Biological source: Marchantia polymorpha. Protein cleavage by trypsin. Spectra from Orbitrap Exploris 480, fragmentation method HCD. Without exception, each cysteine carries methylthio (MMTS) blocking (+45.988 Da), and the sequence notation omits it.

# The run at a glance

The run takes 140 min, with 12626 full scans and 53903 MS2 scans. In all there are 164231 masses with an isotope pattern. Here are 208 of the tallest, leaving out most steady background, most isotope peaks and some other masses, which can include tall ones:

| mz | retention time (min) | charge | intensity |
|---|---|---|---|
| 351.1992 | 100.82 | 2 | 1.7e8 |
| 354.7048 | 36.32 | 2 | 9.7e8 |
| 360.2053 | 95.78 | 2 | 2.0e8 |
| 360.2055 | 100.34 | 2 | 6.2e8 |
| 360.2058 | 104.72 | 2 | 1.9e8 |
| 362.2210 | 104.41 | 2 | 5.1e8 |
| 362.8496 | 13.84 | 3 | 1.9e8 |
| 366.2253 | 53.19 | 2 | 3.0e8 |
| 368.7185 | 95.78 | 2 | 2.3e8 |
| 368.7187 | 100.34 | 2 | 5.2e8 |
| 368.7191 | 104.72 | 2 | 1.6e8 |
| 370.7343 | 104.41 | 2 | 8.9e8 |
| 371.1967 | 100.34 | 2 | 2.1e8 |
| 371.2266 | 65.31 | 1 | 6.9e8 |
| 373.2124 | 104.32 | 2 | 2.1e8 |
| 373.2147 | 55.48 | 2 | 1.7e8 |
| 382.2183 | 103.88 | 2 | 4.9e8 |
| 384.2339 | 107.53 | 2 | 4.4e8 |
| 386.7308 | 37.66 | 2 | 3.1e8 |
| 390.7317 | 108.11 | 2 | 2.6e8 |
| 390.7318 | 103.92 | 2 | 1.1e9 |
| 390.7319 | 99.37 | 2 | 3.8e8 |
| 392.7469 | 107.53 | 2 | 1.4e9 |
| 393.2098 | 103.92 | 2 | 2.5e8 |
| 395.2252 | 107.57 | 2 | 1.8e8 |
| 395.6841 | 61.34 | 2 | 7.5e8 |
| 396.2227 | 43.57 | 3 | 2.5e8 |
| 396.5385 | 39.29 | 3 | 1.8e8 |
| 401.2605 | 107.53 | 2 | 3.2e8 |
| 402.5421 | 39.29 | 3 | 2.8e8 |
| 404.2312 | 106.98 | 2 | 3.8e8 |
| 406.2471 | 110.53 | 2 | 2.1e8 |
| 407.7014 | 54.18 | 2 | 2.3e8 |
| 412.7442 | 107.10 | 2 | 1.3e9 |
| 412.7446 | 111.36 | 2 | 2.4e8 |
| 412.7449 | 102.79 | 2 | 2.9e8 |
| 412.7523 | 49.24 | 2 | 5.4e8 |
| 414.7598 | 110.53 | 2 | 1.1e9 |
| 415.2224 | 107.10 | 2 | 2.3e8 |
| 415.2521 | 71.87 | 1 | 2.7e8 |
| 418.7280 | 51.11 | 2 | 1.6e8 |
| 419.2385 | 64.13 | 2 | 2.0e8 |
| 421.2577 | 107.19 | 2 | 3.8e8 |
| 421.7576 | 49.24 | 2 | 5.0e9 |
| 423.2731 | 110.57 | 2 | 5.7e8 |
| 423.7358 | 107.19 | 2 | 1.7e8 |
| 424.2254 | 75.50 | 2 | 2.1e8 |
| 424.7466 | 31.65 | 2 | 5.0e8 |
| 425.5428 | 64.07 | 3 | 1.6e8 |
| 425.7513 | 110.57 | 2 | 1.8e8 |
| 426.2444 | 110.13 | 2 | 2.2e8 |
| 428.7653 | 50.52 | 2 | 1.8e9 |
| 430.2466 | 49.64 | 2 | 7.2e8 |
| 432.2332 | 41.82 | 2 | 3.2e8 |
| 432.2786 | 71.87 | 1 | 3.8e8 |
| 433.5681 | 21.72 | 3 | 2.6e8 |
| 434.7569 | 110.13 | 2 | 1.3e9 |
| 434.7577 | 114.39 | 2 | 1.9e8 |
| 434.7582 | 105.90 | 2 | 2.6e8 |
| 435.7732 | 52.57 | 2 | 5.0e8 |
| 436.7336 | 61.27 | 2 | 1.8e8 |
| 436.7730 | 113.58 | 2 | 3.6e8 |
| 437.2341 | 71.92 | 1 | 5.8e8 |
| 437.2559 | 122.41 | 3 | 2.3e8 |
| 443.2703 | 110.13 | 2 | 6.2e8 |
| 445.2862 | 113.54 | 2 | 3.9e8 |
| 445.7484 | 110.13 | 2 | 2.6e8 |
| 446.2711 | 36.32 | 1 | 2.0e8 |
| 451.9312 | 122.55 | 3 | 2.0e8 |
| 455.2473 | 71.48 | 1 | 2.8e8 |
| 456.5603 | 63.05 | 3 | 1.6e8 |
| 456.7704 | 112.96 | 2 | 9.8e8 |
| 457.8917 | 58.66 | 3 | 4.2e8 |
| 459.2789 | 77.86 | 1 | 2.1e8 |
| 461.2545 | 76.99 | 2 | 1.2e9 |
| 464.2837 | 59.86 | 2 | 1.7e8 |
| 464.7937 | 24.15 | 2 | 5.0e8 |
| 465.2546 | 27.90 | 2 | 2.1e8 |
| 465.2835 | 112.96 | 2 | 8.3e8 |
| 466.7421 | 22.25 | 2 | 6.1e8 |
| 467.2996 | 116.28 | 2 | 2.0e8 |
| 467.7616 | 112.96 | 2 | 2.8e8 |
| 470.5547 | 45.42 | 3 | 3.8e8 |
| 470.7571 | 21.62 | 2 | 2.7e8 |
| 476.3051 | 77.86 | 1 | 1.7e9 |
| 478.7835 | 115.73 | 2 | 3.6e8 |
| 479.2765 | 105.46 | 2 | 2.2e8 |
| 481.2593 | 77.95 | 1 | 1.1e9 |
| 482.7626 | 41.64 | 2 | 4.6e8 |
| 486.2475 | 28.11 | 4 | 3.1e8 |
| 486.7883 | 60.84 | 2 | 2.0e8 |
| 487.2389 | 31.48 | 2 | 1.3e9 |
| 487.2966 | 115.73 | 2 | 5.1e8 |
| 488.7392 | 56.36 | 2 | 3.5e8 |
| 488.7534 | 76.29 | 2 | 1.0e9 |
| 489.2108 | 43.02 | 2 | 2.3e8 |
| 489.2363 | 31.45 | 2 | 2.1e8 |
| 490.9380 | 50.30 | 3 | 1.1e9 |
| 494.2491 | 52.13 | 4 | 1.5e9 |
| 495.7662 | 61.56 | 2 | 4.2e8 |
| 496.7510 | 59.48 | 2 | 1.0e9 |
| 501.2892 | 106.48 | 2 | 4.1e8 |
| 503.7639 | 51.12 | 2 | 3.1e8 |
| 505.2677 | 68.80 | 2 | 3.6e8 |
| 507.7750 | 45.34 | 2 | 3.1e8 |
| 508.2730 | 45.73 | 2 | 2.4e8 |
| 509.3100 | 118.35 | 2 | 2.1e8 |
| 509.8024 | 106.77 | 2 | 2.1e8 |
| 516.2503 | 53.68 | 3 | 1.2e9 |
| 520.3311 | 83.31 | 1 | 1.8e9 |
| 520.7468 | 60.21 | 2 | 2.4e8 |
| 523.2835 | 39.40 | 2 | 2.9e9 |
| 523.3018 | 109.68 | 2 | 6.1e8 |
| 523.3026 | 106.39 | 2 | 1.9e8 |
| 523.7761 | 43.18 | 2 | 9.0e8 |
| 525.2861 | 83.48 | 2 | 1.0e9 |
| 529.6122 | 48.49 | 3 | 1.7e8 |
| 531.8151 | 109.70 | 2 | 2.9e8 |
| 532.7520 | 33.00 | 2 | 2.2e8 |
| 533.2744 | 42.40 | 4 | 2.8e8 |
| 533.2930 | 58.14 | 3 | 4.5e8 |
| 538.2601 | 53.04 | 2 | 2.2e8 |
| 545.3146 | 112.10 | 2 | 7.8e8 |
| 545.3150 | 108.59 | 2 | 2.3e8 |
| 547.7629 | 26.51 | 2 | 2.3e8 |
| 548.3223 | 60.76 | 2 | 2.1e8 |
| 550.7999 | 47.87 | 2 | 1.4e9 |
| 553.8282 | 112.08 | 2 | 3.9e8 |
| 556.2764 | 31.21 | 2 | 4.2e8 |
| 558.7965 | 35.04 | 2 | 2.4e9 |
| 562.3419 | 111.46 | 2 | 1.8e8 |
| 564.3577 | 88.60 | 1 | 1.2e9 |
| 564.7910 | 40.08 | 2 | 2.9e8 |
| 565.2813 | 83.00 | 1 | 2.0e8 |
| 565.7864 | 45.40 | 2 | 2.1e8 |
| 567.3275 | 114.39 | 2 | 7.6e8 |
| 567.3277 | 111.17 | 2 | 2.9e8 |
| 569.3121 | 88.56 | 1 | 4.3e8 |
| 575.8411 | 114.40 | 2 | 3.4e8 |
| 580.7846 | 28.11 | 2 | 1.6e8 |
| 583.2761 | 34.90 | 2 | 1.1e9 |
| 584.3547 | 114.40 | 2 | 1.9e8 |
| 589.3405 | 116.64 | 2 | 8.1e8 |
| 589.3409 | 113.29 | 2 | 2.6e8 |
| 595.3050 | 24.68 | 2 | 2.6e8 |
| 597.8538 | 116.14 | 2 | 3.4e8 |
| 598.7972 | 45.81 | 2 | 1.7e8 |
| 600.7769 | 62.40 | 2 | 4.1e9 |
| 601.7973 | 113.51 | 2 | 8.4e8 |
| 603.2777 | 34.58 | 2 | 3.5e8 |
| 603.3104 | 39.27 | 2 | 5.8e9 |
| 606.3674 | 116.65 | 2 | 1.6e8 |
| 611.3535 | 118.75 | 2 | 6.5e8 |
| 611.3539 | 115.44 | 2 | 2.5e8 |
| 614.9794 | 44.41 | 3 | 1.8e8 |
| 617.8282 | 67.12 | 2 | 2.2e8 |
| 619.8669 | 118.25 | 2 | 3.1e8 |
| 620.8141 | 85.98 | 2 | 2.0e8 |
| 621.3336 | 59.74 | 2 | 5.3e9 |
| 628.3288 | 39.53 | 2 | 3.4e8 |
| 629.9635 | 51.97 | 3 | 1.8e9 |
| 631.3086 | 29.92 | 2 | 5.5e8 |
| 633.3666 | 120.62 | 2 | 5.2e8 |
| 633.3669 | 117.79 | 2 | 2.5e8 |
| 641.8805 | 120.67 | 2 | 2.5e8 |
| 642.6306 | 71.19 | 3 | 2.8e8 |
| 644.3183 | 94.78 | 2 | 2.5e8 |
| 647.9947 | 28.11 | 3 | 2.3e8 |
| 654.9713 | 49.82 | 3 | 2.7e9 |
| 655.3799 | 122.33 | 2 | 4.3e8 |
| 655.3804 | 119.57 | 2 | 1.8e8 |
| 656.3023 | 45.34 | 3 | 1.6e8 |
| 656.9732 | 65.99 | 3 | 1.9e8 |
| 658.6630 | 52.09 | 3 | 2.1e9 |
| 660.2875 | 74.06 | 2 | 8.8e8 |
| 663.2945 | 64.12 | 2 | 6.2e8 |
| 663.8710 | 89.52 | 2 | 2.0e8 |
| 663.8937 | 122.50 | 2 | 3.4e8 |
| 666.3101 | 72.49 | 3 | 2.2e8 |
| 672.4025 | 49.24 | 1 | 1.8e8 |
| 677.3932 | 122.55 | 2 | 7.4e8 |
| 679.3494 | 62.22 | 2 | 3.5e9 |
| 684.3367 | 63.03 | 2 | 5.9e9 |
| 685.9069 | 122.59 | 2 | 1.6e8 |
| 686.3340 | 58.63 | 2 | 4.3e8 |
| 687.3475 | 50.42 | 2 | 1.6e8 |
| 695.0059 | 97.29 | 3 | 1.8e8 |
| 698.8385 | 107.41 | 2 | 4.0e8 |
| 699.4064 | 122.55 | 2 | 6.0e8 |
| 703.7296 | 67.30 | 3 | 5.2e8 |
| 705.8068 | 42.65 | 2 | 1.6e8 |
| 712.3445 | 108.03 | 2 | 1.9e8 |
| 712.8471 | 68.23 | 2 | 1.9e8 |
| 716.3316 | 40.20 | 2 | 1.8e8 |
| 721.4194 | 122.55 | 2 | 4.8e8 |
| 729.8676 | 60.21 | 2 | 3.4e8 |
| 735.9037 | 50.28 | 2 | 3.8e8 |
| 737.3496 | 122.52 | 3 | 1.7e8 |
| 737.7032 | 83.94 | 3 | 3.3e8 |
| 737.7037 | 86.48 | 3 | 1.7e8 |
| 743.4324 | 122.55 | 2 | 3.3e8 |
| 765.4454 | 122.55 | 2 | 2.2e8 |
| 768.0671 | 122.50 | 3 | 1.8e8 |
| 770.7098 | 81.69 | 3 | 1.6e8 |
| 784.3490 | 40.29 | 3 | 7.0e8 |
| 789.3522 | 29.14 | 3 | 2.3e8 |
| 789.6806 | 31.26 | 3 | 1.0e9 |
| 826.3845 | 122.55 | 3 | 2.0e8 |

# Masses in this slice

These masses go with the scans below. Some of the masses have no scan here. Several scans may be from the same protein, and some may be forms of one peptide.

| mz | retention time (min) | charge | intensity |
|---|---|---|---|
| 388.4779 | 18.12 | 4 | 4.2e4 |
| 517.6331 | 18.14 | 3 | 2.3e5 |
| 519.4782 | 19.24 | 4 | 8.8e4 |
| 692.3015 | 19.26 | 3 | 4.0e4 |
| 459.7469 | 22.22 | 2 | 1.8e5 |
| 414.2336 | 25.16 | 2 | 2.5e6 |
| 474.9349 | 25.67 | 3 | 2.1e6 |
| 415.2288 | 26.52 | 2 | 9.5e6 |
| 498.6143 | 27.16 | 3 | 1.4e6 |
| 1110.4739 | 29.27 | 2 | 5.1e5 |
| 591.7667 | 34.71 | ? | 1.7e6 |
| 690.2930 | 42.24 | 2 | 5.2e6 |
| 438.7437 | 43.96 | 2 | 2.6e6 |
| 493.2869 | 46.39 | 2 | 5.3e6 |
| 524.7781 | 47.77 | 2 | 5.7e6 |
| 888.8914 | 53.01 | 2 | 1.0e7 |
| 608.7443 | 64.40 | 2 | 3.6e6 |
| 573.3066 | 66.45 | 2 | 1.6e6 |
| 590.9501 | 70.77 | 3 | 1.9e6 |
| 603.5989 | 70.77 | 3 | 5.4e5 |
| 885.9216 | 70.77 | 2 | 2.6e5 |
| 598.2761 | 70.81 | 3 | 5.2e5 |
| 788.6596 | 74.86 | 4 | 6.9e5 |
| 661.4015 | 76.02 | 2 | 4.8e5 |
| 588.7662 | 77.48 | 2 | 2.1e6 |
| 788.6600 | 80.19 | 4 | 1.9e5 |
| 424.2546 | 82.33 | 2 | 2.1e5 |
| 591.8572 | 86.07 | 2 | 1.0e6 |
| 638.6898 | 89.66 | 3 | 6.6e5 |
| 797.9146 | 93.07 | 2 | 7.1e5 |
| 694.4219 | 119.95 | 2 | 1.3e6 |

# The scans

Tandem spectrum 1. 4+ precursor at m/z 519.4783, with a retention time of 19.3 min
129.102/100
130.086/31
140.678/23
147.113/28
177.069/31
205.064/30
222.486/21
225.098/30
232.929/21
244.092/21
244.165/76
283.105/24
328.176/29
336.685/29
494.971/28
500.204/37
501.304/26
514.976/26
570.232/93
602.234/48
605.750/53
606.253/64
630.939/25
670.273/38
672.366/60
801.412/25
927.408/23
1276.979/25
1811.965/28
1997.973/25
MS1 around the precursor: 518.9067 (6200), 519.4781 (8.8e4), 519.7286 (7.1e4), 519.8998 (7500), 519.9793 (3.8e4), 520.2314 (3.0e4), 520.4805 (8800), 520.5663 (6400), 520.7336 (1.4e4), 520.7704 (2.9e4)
Top candidate: M[Oxidation]GPENEREEDAEGNEKPK (fairly high, 90%)
Ion assignments: [(129.102, "y1-H2O"), (130.086, "y1-NH3"), (147.113, "y1"), (177.069, "a2"), (205.064, "b2"), (244.092, "int EN"), (244.165, "y2"), (328.176, "y6-NH3^2"), (336.685, "y6^2"), (501.304, "y4"), (514.976, "prec-H2O^4"), (602.234, "b10^2"), (672.366, "y6"), (801.412, "y7"), (927.408, "y16-NH3^2")]

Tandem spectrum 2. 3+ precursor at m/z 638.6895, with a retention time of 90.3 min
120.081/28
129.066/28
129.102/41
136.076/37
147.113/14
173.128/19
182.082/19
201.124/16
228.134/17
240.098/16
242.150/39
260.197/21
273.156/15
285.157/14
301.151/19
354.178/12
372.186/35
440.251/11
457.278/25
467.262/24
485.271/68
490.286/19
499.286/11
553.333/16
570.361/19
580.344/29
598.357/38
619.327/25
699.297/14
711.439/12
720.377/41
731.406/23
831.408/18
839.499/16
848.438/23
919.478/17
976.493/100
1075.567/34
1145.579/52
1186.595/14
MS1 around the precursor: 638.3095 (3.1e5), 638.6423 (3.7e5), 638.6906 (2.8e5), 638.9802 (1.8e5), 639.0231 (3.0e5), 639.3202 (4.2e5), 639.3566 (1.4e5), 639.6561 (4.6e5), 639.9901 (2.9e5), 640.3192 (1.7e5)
Top candidate: LSGGVAIIQVGAQTETELK (high, 99%)
Ion assignments: [(129.066, "int GA"), (129.102, "y1-H2O"), (147.113, "y1"), (173.128, "a2"), (201.124, "b2"), (228.134, "int QV"), (242.150, "int IQ"), (260.197, "y2"), (285.157, "int QVG"), (301.151, "int AQT"), (457.278, "a6"), (467.262, "b6-H2O"), (485.271, "b6"), (490.286, "y4"), (570.361, "a7"), (580.344, "b7-H2O"), (598.357, "b7"), (619.327, "y5"), (711.439, "b8"), (720.377, "y6"), (831.408, "y7-NH3"), (839.499, "b9"), (848.438, "y7"), (919.478, "y8"), (976.493, "y9"), (1075.567, "y10"), (1186.595, "y11-NH3")]

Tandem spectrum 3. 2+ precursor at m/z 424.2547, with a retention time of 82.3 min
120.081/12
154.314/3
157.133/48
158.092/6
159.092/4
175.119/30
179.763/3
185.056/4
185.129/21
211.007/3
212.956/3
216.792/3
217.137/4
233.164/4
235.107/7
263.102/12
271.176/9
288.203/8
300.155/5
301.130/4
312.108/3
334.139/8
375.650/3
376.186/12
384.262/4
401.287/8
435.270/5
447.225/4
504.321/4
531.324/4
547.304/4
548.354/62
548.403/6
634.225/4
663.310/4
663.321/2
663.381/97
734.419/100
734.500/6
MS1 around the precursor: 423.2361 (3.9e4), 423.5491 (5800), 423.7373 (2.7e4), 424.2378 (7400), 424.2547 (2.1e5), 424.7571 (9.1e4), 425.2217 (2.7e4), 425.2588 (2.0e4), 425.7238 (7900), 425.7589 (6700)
Top candidate: IADFLLR (fairly high, 95%)
Ion assignments: [(120.081, "imm F"), (157.133, "a2"), (158.092, "y1-NH3"), (175.119, "y1"), (185.129, "b2"), (235.107, "int DF-CO"), (263.102, "int DF"), (271.176, "y2-NH3"), (288.203, "y2"), (300.155, "b3"), (334.139, "int ADF"), (376.186, "int DFL"), (384.262, "y3-NH3"), (401.287, "y3"), (447.225, "b4"), (531.324, "y4-NH3"), (548.354, "y4"), (663.381, "y5"), (734.419, "y6")]

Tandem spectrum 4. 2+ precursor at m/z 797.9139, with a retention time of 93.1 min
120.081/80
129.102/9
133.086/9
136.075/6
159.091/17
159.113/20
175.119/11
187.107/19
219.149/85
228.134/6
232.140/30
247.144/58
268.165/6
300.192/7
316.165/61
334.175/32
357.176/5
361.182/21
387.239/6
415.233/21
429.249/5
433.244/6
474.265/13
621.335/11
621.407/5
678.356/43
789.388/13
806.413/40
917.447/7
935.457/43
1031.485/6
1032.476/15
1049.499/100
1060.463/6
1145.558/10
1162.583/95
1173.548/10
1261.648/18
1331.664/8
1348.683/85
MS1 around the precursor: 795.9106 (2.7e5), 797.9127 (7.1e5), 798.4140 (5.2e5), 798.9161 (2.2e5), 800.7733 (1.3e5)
Top candidate: FVSVLNEQGFIEGR (high, 99%)
Ion assignments: [(120.081, "imm F"), (159.113, "int VS-CO"), (175.119, "y1"), (187.107, "int VS"), (219.149, "a2"), (228.134, "int LN"), (232.140, "y2"), (247.144, "b2"), (300.192, "int SVL"), (316.165, "b3-H2O"), (334.175, "b3"), (357.176, "int LNE"), (361.182, "y3"), (415.233, "b4-H2O"), (433.244, "b4"), (474.265, "y4"), (621.335, "y5"), (678.356, "y6"), (806.413, "y7"), (917.447, "y8-H2O"), (935.457, "y8"), (1031.485, "y9-H2O"), (1032.476, "y9-NH3"), (1049.499, "y9"), (1145.558, "y10-NH3"), (1162.583, "y10"), (1261.648, "y11"), (1331.664, "y12-NH3"), (1348.683, "y12")]

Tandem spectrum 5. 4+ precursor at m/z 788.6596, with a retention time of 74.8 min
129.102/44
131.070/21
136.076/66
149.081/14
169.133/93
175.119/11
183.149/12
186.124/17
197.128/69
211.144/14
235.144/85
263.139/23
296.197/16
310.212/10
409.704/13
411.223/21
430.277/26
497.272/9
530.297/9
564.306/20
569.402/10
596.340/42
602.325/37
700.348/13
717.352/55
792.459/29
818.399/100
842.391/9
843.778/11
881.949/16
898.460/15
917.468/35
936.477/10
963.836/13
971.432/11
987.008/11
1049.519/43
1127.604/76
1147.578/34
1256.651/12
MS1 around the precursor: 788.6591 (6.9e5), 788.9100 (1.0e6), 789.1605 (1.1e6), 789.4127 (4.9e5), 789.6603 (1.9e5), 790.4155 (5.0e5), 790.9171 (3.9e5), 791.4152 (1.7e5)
Top candidate: YVPVVDGKPVPEGTEAEKEPLVTN[Deamidated]GDALAR (fairly high, 90%)
Ion assignments: [(136.076, "imm Y"), (169.133, "int VP-CO"), (175.119, "y1"), (183.149, "int PL-CO"), (186.124, "int GK"), (197.128, "int VP"), (211.144, "int PL"), (235.144, "a2"), (263.139, "b2"), (296.197, "int VPV"), (310.212, "int PLV"), (409.704, "y8^2"), (411.223, "int PVVD"), (430.277, "y4"), (564.306, "y11^2"), (596.340, "int PVVDGK"), (602.325, "y6"), (717.352, "y7"), (818.399, "y8"), (898.460, "y26^3"), (917.468, "y9"), (936.477, "y18^2"), (963.836, "y28^3"), (1049.519, "y20^2"), (1127.604, "y11"), (1147.578, "y22^2"), (1256.651, "y12")]

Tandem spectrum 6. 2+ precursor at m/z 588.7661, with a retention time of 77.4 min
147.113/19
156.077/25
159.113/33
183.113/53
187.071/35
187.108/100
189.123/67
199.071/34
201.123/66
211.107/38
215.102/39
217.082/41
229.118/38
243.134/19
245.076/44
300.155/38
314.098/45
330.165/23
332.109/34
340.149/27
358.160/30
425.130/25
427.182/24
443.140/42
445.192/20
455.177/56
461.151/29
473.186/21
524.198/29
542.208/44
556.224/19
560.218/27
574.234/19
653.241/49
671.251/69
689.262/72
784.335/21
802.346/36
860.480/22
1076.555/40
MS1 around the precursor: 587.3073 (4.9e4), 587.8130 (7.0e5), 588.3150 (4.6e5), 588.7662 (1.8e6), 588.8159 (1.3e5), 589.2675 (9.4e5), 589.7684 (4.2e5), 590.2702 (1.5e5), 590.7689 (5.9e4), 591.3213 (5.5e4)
Top candidate: EVEDSELADVA (high, 99%)
Ion assignments: [(187.071, "int AD"), (187.108, "int DV-CO"), (189.123, "y2"), (199.071, "int SE-H2O"), (201.123, "a2"), (211.107, "b2-H2O"), (215.102, "int DV"), (217.082, "int SE"), (229.118, "b2"), (243.134, "int EL"), (245.076, "int ED"), (300.155, "int LAD"), (314.098, "int EDS-H2O"), (330.165, "a3"), (332.109, "int EDS"), (340.149, "b3-H2O"), (358.160, "b3"), (445.192, "a4"), (455.177, "b4-H2O"), (461.151, "int EDSE"), (473.186, "b4"), (542.208, "b5-H2O"), (560.218, "b5"), (671.251, "b6-H2O"), (689.262, "b6"), (784.335, "b7-H2O"), (802.346, "b7")]

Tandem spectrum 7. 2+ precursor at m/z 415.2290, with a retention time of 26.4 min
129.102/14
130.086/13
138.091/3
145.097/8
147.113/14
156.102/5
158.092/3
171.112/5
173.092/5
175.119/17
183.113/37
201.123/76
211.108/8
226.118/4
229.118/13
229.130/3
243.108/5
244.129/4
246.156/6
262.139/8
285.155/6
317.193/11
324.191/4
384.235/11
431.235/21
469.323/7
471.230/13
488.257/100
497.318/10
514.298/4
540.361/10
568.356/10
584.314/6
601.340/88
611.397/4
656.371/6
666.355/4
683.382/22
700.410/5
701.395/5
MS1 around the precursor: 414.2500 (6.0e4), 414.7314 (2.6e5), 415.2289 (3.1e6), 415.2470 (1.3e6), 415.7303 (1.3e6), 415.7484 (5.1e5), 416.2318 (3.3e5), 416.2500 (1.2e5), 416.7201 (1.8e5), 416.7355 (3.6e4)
Top candidate: EVLGNAAR (high, 99%)
Ion assignments: [(158.092, "y1-NH3"), (171.112, "int LG"), (175.119, "y1"), (201.123, "a2"), (211.108, "b2-H2O"), (229.118, "b2"), (229.130, "y2-NH3"), (243.108, "int GNA"), (246.156, "y2"), (285.155, "int LGN"), (317.193, "y3"), (324.191, "b3-H2O"), (431.235, "y4"), (471.230, "y5-NH3"), (488.257, "y5"), (601.340, "y6"), (683.382, "y7-NH3"), (700.410, "y7")]

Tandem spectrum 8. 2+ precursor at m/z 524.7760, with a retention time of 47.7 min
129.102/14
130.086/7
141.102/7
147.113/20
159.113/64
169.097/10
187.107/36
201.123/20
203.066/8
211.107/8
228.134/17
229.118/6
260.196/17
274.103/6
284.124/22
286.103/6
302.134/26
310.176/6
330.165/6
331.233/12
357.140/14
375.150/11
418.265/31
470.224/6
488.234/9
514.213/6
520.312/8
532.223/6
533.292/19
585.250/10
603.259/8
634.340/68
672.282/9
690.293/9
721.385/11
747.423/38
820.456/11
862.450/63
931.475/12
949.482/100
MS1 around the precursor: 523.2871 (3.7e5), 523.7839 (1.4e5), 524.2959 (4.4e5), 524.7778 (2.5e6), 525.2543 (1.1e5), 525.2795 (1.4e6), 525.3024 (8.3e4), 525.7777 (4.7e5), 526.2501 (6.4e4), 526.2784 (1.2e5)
Top candidate: VSDITDSALK (high, 99%)
Ion assignments: [(129.102, "y1-H2O"), (130.086, "y1-NH3"), (147.113, "y1"), (159.113, "a2"), (169.097, "b2-H2O"), (187.107, "b2"), (201.123, "int DI-CO"), (203.066, "int SD"), (229.118, "int DI"), (260.196, "y2"), (274.103, "int DSA"), (284.124, "b3-H2O"), (302.134, "b3"), (330.165, "int DIT"), (331.233, "y3"), (375.150, "int TDSA"), (418.265, "y4"), (533.292, "y5"), (634.340, "y6"), (747.423, "y7"), (862.450, "y8"), (931.475, "y9-H2O"), (949.482, "y9")]

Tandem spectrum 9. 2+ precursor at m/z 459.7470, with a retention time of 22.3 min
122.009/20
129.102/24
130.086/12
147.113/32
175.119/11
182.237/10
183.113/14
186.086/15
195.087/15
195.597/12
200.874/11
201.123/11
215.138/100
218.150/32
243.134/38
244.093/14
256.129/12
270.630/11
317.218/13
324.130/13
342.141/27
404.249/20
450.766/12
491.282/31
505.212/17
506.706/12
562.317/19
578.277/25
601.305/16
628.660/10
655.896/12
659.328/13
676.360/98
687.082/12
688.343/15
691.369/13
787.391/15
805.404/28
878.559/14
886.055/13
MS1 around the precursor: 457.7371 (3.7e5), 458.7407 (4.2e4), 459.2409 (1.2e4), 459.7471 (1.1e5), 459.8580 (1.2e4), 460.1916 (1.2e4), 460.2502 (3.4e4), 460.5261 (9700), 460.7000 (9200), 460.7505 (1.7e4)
Top candidate: LENASSVAK (high, 99%)
Ion assignments: [(129.102, "y1-H2O"), (130.086, "y1-NH3"), (147.113, "y1"), (186.086, "int NA"), (201.123, "y2-NH3"), (215.138, "a2"), (218.150, "y2"), (243.134, "b2"), (244.093, "int EN"), (317.218, "y3"), (404.249, "y4"), (491.282, "y5"), (562.317, "y6"), (676.360, "y7"), (787.391, "y8-H2O"), (805.404, "y8")]

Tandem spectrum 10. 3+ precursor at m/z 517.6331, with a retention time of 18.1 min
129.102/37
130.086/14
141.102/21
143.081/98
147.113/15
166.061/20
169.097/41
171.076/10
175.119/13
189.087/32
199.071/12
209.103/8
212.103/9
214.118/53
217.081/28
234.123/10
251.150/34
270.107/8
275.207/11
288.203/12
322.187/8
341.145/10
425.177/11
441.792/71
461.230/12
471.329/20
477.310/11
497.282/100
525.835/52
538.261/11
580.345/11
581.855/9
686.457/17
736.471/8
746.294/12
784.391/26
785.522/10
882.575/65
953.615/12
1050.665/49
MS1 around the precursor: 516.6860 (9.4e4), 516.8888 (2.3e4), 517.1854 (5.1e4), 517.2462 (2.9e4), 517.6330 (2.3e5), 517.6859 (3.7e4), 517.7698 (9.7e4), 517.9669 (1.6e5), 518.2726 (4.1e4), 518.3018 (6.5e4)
Top candidate: AAAASEPAPVSKPVKK (high, 99%)
Ion assignments: [(129.102, "y1-H2O"), (130.086, "y1-NH3"), (141.102, "int PA-CO"), (143.081, "b2"), (147.113, "y1"), (169.097, "int PA"), (189.087, "int SE-CO"), (199.071, "int SE-H2O"), (214.118, "b3"), (217.081, "int SE"), (275.207, "y2"), (441.792, "y8^2"), (471.329, "y4"), (477.310, "y9^2"), (525.835, "y10^2"), (580.345, "int PAPVSK"), (686.457, "y6"), (785.522, "y7"), (882.575, "y8"), (953.615, "y9"), (1050.665, "y10")]

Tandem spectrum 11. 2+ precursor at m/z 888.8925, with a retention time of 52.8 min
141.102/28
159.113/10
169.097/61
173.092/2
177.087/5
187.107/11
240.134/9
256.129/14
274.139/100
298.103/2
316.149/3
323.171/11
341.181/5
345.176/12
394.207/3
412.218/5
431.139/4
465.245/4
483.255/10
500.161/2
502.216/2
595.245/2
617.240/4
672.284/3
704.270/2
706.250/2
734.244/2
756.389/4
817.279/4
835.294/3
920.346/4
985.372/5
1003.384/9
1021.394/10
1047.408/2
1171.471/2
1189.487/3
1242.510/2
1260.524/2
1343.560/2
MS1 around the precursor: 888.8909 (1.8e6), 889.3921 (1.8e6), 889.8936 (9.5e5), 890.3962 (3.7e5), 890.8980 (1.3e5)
Top candidate: SVEGEDSTDTPAATAAPAS (high, 99%)
Ion assignments: [(159.113, "a2"), (169.097, "b2-H2O"), (173.092, "int AT"), (177.087, "y2"), (187.107, "b2"), (240.134, "int PAA"), (256.129, "y3-H2O"), (274.139, "y3"), (316.149, "b3"), (341.181, "int TPAA"), (345.176, "y4"), (412.218, "int PAATA"), (431.139, "int EGED"), (483.255, "int PAATAA"), (502.216, "b5"), (617.240, "b6"), (704.270, "b7"), (756.389, "y9"), (920.346, "b9"), (1003.384, "b10-H2O"), (1021.394, "b10"), (1171.471, "b12-H2O"), (1189.487, "b12"), (1242.510, "b13-H2O"), (1260.524, "b13"), (1343.560, "b14-H2O")]

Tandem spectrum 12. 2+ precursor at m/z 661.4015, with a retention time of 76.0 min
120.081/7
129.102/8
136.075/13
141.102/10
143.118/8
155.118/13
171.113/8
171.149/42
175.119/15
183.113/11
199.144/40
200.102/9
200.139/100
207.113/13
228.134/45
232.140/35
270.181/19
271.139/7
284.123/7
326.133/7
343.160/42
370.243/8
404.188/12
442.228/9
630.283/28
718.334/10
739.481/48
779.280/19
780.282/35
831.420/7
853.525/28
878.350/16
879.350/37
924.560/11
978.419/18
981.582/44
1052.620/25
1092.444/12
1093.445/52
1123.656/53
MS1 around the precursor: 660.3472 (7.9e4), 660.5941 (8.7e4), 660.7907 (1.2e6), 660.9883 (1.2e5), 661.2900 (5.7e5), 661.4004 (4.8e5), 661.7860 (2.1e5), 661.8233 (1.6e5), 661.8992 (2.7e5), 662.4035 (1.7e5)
Top candidate: VVAAGANPIQIIR (high, 99%)
Ion assignments: [(171.149, "a2"), (175.119, "y1"), (199.144, "b2"), (200.102, "int AAG"), (270.181, "b3"), (271.139, "int AAGA"), (370.243, "y6^2"), (739.481, "y6"), (853.525, "y7"), (924.560, "y8"), (981.582, "y9"), (1052.620, "y10"), (1123.656, "y11")]

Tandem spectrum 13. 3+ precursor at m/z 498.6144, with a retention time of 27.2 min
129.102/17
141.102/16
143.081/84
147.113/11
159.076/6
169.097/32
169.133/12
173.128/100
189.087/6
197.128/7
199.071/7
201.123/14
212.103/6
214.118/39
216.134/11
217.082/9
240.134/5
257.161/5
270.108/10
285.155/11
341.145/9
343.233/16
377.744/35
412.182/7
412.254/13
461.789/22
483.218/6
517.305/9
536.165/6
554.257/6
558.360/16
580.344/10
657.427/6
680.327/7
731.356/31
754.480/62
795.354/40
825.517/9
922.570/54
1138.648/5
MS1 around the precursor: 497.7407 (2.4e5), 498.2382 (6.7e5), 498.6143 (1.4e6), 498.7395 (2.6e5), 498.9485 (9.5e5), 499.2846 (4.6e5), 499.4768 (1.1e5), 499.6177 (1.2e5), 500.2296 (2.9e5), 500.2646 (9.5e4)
Top candidate: AAAAASEPAPVSKPVK (high, 99%)
Ion assignments: [(129.102, "y1-H2O"), (141.102, "int PA-CO"), (143.081, "b2"), (147.113, "y1"), (159.076, "int AS"), (169.097, "int PA"), (169.133, "int PV-CO"), (189.087, "int SE-CO"), (197.128, "int PV"), (199.071, "int SE-H2O"), (214.118, "b3"), (216.134, "int SK"), (217.082, "int SE"), (257.161, "a4"), (285.155, "b4"), (343.233, "y3"), (377.744, "y7^2"), (412.254, "int PVSK"), (461.789, "y9^2"), (517.305, "y10-H2O^2"), (554.257, "b7-H2O"), (558.360, "y5"), (580.344, "int PAPVSK"), (657.427, "y6"), (754.480, "y7"), (825.517, "y8"), (922.570, "y9"), (1138.648, "y11")]

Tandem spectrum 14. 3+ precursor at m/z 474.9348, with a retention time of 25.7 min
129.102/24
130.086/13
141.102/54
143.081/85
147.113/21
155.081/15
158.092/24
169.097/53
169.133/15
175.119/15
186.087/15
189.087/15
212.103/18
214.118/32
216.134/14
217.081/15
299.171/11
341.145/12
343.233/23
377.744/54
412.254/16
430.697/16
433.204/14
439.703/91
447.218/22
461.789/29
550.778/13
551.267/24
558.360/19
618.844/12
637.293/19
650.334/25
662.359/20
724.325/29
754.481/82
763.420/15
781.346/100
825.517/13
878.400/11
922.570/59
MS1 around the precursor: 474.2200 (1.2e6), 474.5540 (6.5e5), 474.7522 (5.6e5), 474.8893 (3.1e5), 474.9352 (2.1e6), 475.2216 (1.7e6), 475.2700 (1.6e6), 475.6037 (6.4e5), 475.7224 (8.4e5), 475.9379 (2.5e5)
Compared with scan 13, this peptide measures about 71.04 Da lighter. The peaks in common include that scan's y1, y3, y5, y7, y7^2, y8, y9 and y9^2.
Top candidate: AAAASEPAPVSKPVK (high, 99%)
Ion assignments: [(129.102, "y1-H2O"), (130.086, "y1-NH3"), (143.081, "b2"), (147.113, "y1"), (214.118, "b3"), (343.233, "y3"), (377.744, "y7^2"), (412.254, "int PVSK"), (461.789, "y9^2"), (558.360, "y5"), (754.481, "y7"), (825.517, "y8"), (922.570, "y9")]

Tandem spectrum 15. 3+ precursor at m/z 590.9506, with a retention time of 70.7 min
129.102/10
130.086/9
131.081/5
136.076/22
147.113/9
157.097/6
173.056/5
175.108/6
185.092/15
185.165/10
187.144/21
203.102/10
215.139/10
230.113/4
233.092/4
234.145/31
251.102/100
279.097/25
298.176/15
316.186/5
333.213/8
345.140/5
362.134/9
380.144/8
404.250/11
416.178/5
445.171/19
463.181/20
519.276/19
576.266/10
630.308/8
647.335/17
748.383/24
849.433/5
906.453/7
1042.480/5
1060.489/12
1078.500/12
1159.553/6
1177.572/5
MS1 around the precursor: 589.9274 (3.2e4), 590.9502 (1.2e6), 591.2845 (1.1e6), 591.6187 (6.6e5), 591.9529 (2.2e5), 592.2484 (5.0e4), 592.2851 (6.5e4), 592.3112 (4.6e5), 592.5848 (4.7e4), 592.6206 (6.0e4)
Top candidate: DYTTIVGDGTTQDAVSK (high, 99%)
Ion assignments: [(129.102, "y1-H2O"), (130.086, "y1-NH3"), (136.076, "imm Y"), (147.113, "y1"), (157.097, "int VG"), (173.056, "int GD"), (175.108, "int TT-CO"), (185.092, "int TT-H2O"), (187.144, "int TI-CO"), (203.102, "int TT"), (215.139, "int TI"), (230.113, "int TQ"), (234.145, "y2"), (251.102, "a2"), (279.097, "b2"), (316.186, "y3-NH3"), (333.213, "y3"), (345.140, "int TQD"), (362.134, "b3-H2O"), (380.144, "b3"), (404.250, "y4"), (416.178, "int TQDA"), (463.181, "b4-H2O"), (519.276, "y5"), (576.266, "b5-H2O"), (630.308, "y6-NH3"), (647.335, "y6"), (748.383, "y7"), (849.433, "y8"), (906.453, "y9"), (1060.489, "y11-H2O"), (1078.500, "y11"), (1159.553, "y12-H2O"), (1177.572, "y12")]

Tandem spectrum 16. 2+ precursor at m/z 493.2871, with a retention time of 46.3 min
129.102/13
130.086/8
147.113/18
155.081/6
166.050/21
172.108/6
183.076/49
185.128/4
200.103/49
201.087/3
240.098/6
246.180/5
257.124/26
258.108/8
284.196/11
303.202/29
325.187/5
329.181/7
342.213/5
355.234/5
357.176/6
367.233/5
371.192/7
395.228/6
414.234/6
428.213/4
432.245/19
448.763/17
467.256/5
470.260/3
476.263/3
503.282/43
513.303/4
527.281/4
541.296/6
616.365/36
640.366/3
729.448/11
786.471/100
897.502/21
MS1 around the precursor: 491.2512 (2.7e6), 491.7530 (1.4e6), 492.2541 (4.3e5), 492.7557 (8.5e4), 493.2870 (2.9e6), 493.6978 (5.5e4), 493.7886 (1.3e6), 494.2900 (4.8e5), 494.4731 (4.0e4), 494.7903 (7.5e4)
Top candidate: AQGLIAEGVK (high, 99%)
Ion assignments: [(129.102, "y1-H2O"), (130.086, "y1-NH3"), (147.113, "y1"), (172.108, "a2"), (183.076, "b2-NH3"), (185.128, "int IA"), (200.103, "b2"), (201.087, "int AE"), (240.098, "b3-NH3"), (246.180, "y2"), (257.124, "b3"), (258.108, "int AEG"), (284.196, "int GLI"), (303.202, "y3"), (355.234, "int GLIA"), (357.176, "int AEGV"), (371.192, "int IAEG"), (414.234, "y4-H2O"), (432.245, "y4"), (448.763, "y9-H2O^2"), (503.282, "y5"), (616.365, "y6"), (729.448, "y7"), (786.471, "y8"), (897.502, "y9-NH3")]

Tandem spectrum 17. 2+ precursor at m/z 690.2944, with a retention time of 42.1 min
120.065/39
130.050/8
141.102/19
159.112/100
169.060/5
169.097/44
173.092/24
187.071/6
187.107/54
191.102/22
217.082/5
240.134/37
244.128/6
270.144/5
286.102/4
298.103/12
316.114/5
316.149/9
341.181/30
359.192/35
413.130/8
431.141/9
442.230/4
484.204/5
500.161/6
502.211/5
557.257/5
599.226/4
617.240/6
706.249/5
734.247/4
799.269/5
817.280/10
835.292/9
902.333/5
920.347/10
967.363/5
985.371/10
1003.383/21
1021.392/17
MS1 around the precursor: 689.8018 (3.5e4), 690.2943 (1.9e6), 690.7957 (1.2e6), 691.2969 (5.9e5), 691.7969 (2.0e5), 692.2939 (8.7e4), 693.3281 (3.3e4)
Relative to scan 11, this peptide measures about 397.20 Da lighter. Shared peaks include scan 11's b2, b3, b5, b6, b9 and b10. Moved by the same mass: that scan's y9 to 359.192 (y4 here).
Top candidate: SVEGEDSTDTPAAT (high, 99%)
Ion assignments: [(120.065, "y1"), (159.112, "a2"), (169.060, "int EG-H2O"), (169.097, "b2-H2O"), (173.092, "y2-H2O"), (187.071, "int EG"), (187.107, "b2"), (191.102, "y2"), (217.082, "int TD"), (240.134, "int PAA"), (244.128, "y3-H2O"), (270.144, "int TPA"), (298.103, "int EGE-H2O"), (316.114, "int EGE"), (316.149, "b3"), (341.181, "y4-H2O"), (359.192, "y4"), (431.141, "int EGED"), (442.230, "y5-H2O"), (484.204, "b5-H2O"), (502.211, "b5"), (557.257, "y6-H2O"), (599.226, "b6-H2O"), (617.240, "b6"), (902.333, "b9-H2O"), (920.347, "b9"), (1003.383, "b10-H2O"), (1021.392, "b10")]

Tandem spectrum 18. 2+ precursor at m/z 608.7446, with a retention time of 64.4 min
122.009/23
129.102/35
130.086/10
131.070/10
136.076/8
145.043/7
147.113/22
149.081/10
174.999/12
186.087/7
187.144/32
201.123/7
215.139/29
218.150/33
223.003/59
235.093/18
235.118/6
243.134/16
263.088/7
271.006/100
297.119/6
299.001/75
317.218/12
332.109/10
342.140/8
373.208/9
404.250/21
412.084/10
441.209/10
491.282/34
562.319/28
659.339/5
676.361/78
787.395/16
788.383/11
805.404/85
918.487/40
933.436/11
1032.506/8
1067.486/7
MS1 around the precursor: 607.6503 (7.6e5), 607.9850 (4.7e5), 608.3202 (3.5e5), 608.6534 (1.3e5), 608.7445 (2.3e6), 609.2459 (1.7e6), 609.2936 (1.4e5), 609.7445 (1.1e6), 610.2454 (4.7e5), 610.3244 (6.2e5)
Against scan 9, this peptide measures about 298.00 Da heavier. Recurring here: that scan's y1, y2, y3, y4, y5, y6, y7 and y8.
Top candidate: CCLENASSVAK (high, 99%)
Ion assignments: [(122.009, "a1"), (129.102, "y1-H2O"), (130.086, "y1-NH3"), (147.113, "y1"), (186.087, "int NA"), (201.123, "y2-NH3"), (215.139, "int LE-CO"), (218.150, "y2"), (235.093, "int CL-CO"), (243.134, "int LE"), (263.088, "int CL"), (271.006, "a2"), (299.001, "b2"), (317.218, "y3"), (404.250, "y4"), (412.084, "b3"), (491.282, "y5"), (562.319, "y6"), (659.339, "y7-NH3"), (676.361, "y7"), (787.395, "y8-H2O"), (788.383, "y8-NH3"), (805.404, "y8"), (918.487, "y9"), (1067.486, "y10")]

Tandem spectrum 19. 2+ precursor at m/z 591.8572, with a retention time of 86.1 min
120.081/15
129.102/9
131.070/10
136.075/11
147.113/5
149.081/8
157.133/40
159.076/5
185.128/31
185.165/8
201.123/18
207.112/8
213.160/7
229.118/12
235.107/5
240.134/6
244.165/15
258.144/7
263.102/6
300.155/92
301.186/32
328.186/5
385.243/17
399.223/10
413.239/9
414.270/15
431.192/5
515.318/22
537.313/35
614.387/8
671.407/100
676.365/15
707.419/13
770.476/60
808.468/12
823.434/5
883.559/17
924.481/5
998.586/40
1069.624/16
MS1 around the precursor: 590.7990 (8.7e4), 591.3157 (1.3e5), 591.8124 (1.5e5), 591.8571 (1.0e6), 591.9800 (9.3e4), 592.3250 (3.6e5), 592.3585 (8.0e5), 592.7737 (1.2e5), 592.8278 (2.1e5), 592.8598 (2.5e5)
Top candidate: LADLVGVTLGPK (high, 99%)
Ion assignments: [(129.102, "y1-H2O"), (147.113, "y1"), (157.133, "a2"), (185.128, "b2"), (185.165, "int LV-CO"), (201.123, "int VT"), (213.160, "int LV"), (229.118, "int DL"), (240.134, "int GVT-H2O"), (244.165, "y2"), (258.144, "int GVT"), (300.155, "b3"), (301.186, "y3"), (328.186, "int DLV"), (385.243, "a4"), (399.223, "int ADLV"), (413.239, "b4"), (414.270, "y4"), (515.318, "y5"), (614.387, "y6"), (671.407, "y7"), (770.476, "y8"), (883.559, "y9"), (998.586, "y10"), (1069.624, "y11")]

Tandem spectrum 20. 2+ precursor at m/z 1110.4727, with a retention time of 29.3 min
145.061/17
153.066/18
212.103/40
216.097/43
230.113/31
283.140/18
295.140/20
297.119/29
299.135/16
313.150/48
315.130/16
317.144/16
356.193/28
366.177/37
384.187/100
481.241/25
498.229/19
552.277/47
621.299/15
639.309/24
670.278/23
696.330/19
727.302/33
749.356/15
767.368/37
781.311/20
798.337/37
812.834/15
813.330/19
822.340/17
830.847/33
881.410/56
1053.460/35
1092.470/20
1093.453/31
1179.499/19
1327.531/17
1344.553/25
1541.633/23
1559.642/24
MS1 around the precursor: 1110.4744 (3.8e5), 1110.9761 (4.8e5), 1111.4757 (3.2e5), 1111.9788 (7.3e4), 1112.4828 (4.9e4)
Top candidate: none found

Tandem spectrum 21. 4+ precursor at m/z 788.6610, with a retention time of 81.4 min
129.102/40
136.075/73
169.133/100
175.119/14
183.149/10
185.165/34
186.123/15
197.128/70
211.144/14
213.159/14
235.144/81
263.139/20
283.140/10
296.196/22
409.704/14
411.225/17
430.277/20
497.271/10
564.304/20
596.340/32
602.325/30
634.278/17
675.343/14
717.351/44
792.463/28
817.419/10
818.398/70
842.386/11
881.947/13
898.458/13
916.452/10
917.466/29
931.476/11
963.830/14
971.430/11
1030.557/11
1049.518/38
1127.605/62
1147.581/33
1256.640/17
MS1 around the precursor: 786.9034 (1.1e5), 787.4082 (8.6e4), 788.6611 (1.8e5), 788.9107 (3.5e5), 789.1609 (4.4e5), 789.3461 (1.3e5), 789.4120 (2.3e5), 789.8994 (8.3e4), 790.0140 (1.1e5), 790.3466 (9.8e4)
Same precursor as scan 5, but 7 min later. Shared peaks include that scan's y9, y11, y11^2, y12, y20^2, y22^2, y26^3 and y28^3.
Top candidate: YVPVVDGKPVPEGTEAEKEPLVTN[Deamidated]GDALAR (fairly high, 90%)
Ion assignments: [(136.075, "imm Y"), (169.133, "int VP-CO"), (175.119, "y1"), (183.149, "int PL-CO"), (185.165, "int LV-CO"), (186.123, "int GK"), (197.128, "int VP"), (211.144, "int PL"), (213.159, "int LV"), (235.144, "a2"), (263.139, "b2"), (296.196, "int VPV"), (409.704, "y8^2"), (411.225, "int PVVD"), (430.277, "y4"), (564.304, "y11^2"), (596.340, "int PVVDGK"), (602.325, "y6"), (717.351, "y7"), (818.398, "y8"), (898.458, "y26^3"), (917.466, "y9"), (931.476, "y27^3"), (963.830, "y28^3"), (1030.557, "y10"), (1049.518, "y20^2"), (1127.605, "y11"), (1147.581, "y22^2"), (1256.640, "y12")]

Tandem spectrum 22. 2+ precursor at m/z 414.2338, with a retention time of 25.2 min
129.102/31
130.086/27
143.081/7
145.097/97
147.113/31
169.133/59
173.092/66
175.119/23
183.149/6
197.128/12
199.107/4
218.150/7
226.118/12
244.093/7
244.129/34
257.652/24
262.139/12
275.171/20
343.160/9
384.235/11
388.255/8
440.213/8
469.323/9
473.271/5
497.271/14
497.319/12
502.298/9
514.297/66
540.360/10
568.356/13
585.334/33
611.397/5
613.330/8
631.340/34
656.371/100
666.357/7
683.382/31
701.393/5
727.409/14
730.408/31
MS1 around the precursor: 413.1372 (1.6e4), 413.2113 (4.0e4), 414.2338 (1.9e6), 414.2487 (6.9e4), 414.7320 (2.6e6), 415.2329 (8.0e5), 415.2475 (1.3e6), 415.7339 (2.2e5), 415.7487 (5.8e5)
Top candidate: PVENIGAK (high, 99%)
Ion assignments: [(129.102, "y1-H2O"), (130.086, "y1-NH3"), (147.113, "y1"), (169.133, "a2"), (197.128, "b2"), (218.150, "y2"), (275.171, "y3"), (343.160, "int VEN"), (388.255, "y4"), (440.213, "b4"), (502.298, "y5"), (613.330, "y6-H2O"), (631.340, "y6"), (730.408, "y7")]

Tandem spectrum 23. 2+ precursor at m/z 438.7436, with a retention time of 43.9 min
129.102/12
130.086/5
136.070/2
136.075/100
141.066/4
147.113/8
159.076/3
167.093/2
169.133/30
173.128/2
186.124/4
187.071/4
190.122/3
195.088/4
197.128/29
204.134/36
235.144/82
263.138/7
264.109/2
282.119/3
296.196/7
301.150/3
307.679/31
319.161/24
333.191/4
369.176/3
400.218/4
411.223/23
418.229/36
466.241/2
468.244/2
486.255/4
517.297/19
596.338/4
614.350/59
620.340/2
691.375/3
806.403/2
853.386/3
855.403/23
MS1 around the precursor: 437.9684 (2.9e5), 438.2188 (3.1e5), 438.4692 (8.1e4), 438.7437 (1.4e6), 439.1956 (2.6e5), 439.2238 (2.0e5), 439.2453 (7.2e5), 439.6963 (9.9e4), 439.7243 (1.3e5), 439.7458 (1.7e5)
Top candidate: YVPVVDGK (high, 99%)
Ion assignments: [(129.102, "y1-H2O"), (130.086, "y1-NH3"), (136.075, "imm Y"), (147.113, "y1"), (169.133, "int VP-CO"), (186.124, "y2-H2O"), (197.128, "int VP"), (204.134, "y2"), (235.144, "a2"), (263.138, "b2"), (296.196, "int VPV"), (301.150, "y3-H2O"), (307.679, "y6^2"), (319.161, "y3"), (400.218, "y4-H2O"), (411.223, "int PVVD"), (418.229, "y4"), (468.244, "int PVVDG"), (517.297, "y5"), (596.338, "y6-H2O"), (614.350, "y6")]

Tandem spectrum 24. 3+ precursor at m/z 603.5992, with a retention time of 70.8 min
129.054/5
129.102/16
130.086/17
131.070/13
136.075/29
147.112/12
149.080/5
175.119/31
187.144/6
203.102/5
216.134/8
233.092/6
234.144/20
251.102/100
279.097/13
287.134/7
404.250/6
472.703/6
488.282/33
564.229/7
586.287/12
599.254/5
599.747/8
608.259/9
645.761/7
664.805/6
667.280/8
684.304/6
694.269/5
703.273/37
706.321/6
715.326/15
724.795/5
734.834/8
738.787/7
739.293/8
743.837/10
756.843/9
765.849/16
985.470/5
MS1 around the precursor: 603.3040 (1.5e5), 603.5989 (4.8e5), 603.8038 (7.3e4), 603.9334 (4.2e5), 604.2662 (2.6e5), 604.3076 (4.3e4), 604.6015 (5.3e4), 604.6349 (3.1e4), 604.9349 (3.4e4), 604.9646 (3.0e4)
Top candidate: DYTTIVGDGTTQDAVSK and a calcium ion in place of two protons (+37.947 Da), position not fixed by the fragments (low, 40%)
Ion assignments: [(129.102, "y1-H2O"), (130.086, "y1-NH3"), (136.075, "imm Y"), (147.112, "y1"), (203.102, "int TT"), (216.134, "y2-H2O"), (234.144, "y2"), (251.102, "a2"), (279.097, "b2"), (404.250, "y4"), (599.254, "y12-H2O^2"), (599.747, "y12-NH3^2"), (608.259, "y12^2"), (664.805, "y13^2"), (706.321, "y14-H2O^2"), (715.326, "y14^2"), (756.843, "y15-H2O^2"), (765.849, "y15^2")]

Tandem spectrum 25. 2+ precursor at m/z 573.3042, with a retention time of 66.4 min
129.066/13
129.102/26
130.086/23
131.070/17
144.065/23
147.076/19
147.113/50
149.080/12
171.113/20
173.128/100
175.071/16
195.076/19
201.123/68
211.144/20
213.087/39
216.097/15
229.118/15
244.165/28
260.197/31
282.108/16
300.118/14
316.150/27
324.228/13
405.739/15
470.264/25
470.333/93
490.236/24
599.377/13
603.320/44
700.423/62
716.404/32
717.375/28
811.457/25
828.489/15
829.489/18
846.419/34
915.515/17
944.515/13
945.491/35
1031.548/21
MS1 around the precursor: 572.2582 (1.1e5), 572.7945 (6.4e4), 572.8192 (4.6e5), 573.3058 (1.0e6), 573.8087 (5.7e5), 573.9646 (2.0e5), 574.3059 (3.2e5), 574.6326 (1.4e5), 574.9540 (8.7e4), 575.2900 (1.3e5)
Top candidate: [Acetyl]-TSSQTEPLLK (high, 99%)
Ion assignments: [(129.102, "y1-H2O"), (130.086, "y1-NH3"), (144.065, "b1"), (147.113, "y1"), (213.087, "b2-H2O"), (260.197, "y2"), (300.118, "b3-H2O"), (324.228, "int PLL"), (405.739, "y7-H2O^2"), (470.333, "y4"), (599.377, "y5"), (700.423, "y6"), (811.457, "y7-NH3"), (828.489, "y7"), (915.515, "y8")]

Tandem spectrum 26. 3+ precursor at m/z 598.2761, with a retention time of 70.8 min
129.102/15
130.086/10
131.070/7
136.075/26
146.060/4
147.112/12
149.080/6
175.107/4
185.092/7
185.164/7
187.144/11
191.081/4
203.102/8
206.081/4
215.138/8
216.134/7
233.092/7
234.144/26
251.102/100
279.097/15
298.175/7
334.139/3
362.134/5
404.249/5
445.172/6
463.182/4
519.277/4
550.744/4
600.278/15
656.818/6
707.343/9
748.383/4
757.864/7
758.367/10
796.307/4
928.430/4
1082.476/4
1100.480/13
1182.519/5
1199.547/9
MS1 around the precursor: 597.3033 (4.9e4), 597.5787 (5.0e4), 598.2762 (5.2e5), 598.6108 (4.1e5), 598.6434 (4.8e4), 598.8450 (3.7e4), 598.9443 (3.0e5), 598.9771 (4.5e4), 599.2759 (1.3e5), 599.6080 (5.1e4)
Compared with scan 15, this peptide measures about 21.98 Da heavier. Recurring here: that scan's b2, y1, y2, y4, y5 and y7. Moved by the same mass: scan 15's y11 to 1100.480, y12 to 1199.547.
Top candidate: DYTTIVGDGTTQDAVSK with a sodium ion in place of a proton (+21.982 Da) (unlocalised) (fairly high, 90%)
Ion assignments: [(129.102, "y1-H2O"), (130.086, "y1-NH3"), (136.075, "imm Y"), (147.112, "y1"), (175.107, "int TT-CO"), (185.092, "int TT-H2O"), (187.144, "int TI-CO"), (203.102, "int TT"), (215.138, "int TI"), (216.134, "y2-H2O"), (234.144, "y2"), (251.102, "a2"), (279.097, "b2"), (362.134, "b3-H2O"), (404.249, "y4"), (463.182, "b4-H2O"), (519.277, "y5"), (550.744, "y11^2"), (600.278, "y12^2"), (656.818, "y13^2"), (707.343, "y14^2"), (748.383, "y7"), (757.864, "y15^2"), (758.367, "y15^2 isotope"), (1082.476, "y11-H2O"), (1100.480, "y11"), (1182.519, "y12-NH3"), (1199.547, "y12")]

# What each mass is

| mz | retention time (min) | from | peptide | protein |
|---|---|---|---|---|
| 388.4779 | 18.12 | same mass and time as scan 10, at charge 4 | AAAASEPAPVSKPVKK | ADP,ATP carrier protein (A0A176VMV4) |
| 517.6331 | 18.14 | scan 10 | AAAASEPAPVSKPVKK | ADP,ATP carrier protein (A0A176VMV4) |
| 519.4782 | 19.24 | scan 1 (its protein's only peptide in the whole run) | M[Oxidation]GPENEREEDAEGNEKPK | RNA helicase (A0A176VPV1) (rests on one peptide) |
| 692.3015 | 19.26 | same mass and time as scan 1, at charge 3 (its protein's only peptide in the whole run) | M[Oxidation]GPENEREEDAEGNEKPK | RNA helicase (A0A176VPV1) (rests on one peptide) |
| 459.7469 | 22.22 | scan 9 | LENASSVAK | RuBisCO large subunit-binding protein subunit beta, chloroplastic (A0A176VZV5) |
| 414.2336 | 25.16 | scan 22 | PVENIGAK | RuBisCO large subunit-binding protein subunit beta, chloroplastic (A0A176VZV5) |
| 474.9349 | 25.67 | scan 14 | AAAASEPAPVSKPVK | ADP,ATP carrier protein (A0A176VMV4) |
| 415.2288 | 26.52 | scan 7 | EVLGNAAR | RuBisCO large subunit-binding protein subunit beta, chloroplastic (A0A176VZV5) |
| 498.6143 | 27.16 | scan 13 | AAAAASEPAPVSKPVK | ADP,ATP carrier protein (A0A176VMV4) |
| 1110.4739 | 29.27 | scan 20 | not assigned | - |
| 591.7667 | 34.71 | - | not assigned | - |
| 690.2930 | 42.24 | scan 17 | SVEGEDSTDTPAAT | ADP,ATP carrier protein (A0A176VMV4) |
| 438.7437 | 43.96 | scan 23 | YVPVVDGK | ADP,ATP carrier protein (A0A176VMV4) |
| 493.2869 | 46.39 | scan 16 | AQGLIAEGVK | RuBisCO large subunit-binding protein subunit beta, chloroplastic (A0A176VZV5) |
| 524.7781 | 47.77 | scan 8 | VSDITDSALK | phosphoenolpyruvate carboxykinase (ATP) (A0A176W4S7) |
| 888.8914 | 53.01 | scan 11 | SVEGEDSTDTPAATAAPAS | ADP,ATP carrier protein (A0A176VMV4) |
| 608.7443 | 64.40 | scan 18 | CCLENASSVAK | RuBisCO large subunit-binding protein subunit beta, chloroplastic (A0A176VZV5) |
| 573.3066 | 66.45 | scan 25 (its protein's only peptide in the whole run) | [Acetyl]-TSSQTEPLLK | Protein SSUH2 homolog (A0A2R6X2V7) (rests on one peptide) |
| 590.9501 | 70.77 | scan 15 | DYTTIVGDGTTQDAVSK | RuBisCO large subunit-binding protein subunit beta, chloroplastic (A0A176VZV5) |
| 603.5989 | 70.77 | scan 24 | DYTTIVGDGTTQDAVSK plus a calcium ion in place of two protons (+37.947 Da), site not determined (only a guess) | RuBisCO large subunit-binding protein subunit beta, chloroplastic (A0A176VZV5), if the peptide is right |
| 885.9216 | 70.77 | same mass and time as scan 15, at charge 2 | DYTTIVGDGTTQDAVSK | RuBisCO large subunit-binding protein subunit beta, chloroplastic (A0A176VZV5) |
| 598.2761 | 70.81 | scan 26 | DYTTIVGDGTTQDAVSK with a sodium ion in place of a proton (+21.982 Da) (unlocalised) | RuBisCO large subunit-binding protein subunit beta, chloroplastic (A0A176VZV5) |
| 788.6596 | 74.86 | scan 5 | YVPVVDGKPVPEGTEAEKEPLVTN[Deamidated]GDALAR | ADP,ATP carrier protein (A0A176VMV4) |
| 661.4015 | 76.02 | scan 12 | VVAAGANPIQIIR | RuBisCO large subunit-binding protein subunit beta, chloroplastic (A0A176VZV5) |
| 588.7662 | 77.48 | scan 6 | EVEDSELADVA | RuBisCO large subunit-binding protein subunit beta, chloroplastic (A0A176VZV5) |
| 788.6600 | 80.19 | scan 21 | YVPVVDGKPVPEGTEAEKEPLVTN[Deamidated]GDALAR | ADP,ATP carrier protein (A0A176VMV4) |
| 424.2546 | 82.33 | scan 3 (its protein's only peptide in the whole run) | IADFLLR | CBS domain-containing protein (A0AAF6C0F8) (rests on one peptide) |
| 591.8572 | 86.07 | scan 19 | LADLVGVTLGPK | RuBisCO large subunit-binding protein subunit beta, chloroplastic (A0A176VZV5) |
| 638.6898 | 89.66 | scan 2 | LSGGVAIIQVGAQTETELK | RuBisCO large subunit-binding protein subunit beta, chloroplastic (A0A176VZV5) |
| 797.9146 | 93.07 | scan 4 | FVSVLNEQGFIEGR | ADP,ATP carrier protein (A0A176VMV4) |
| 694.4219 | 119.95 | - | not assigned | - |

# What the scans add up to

- Scans 2, 6, 7, 9, 12, 15, 16, 18, 19, 22 and 26: 10 peptides of RuBisCO large subunit-binding protein subunit beta, chloroplastic (AXG93_3040s1370, A0A176VZV5). These scans cover residues 91-102, 133-140, 164-186, 205-215, 382-389, 395-411, 439-457 and 572-582 of its 613 residues. Scan 24 may belong here too.
- Scans 4, 5, 10, 11, 13, 14, 17, 21 and 23: 8 peptides of ADP,ATP carrier protein (AXG93_3491s1200, A0A176VMV4). These scans cover residues 124-140, 653-696 and 698-716 of its 716 residues.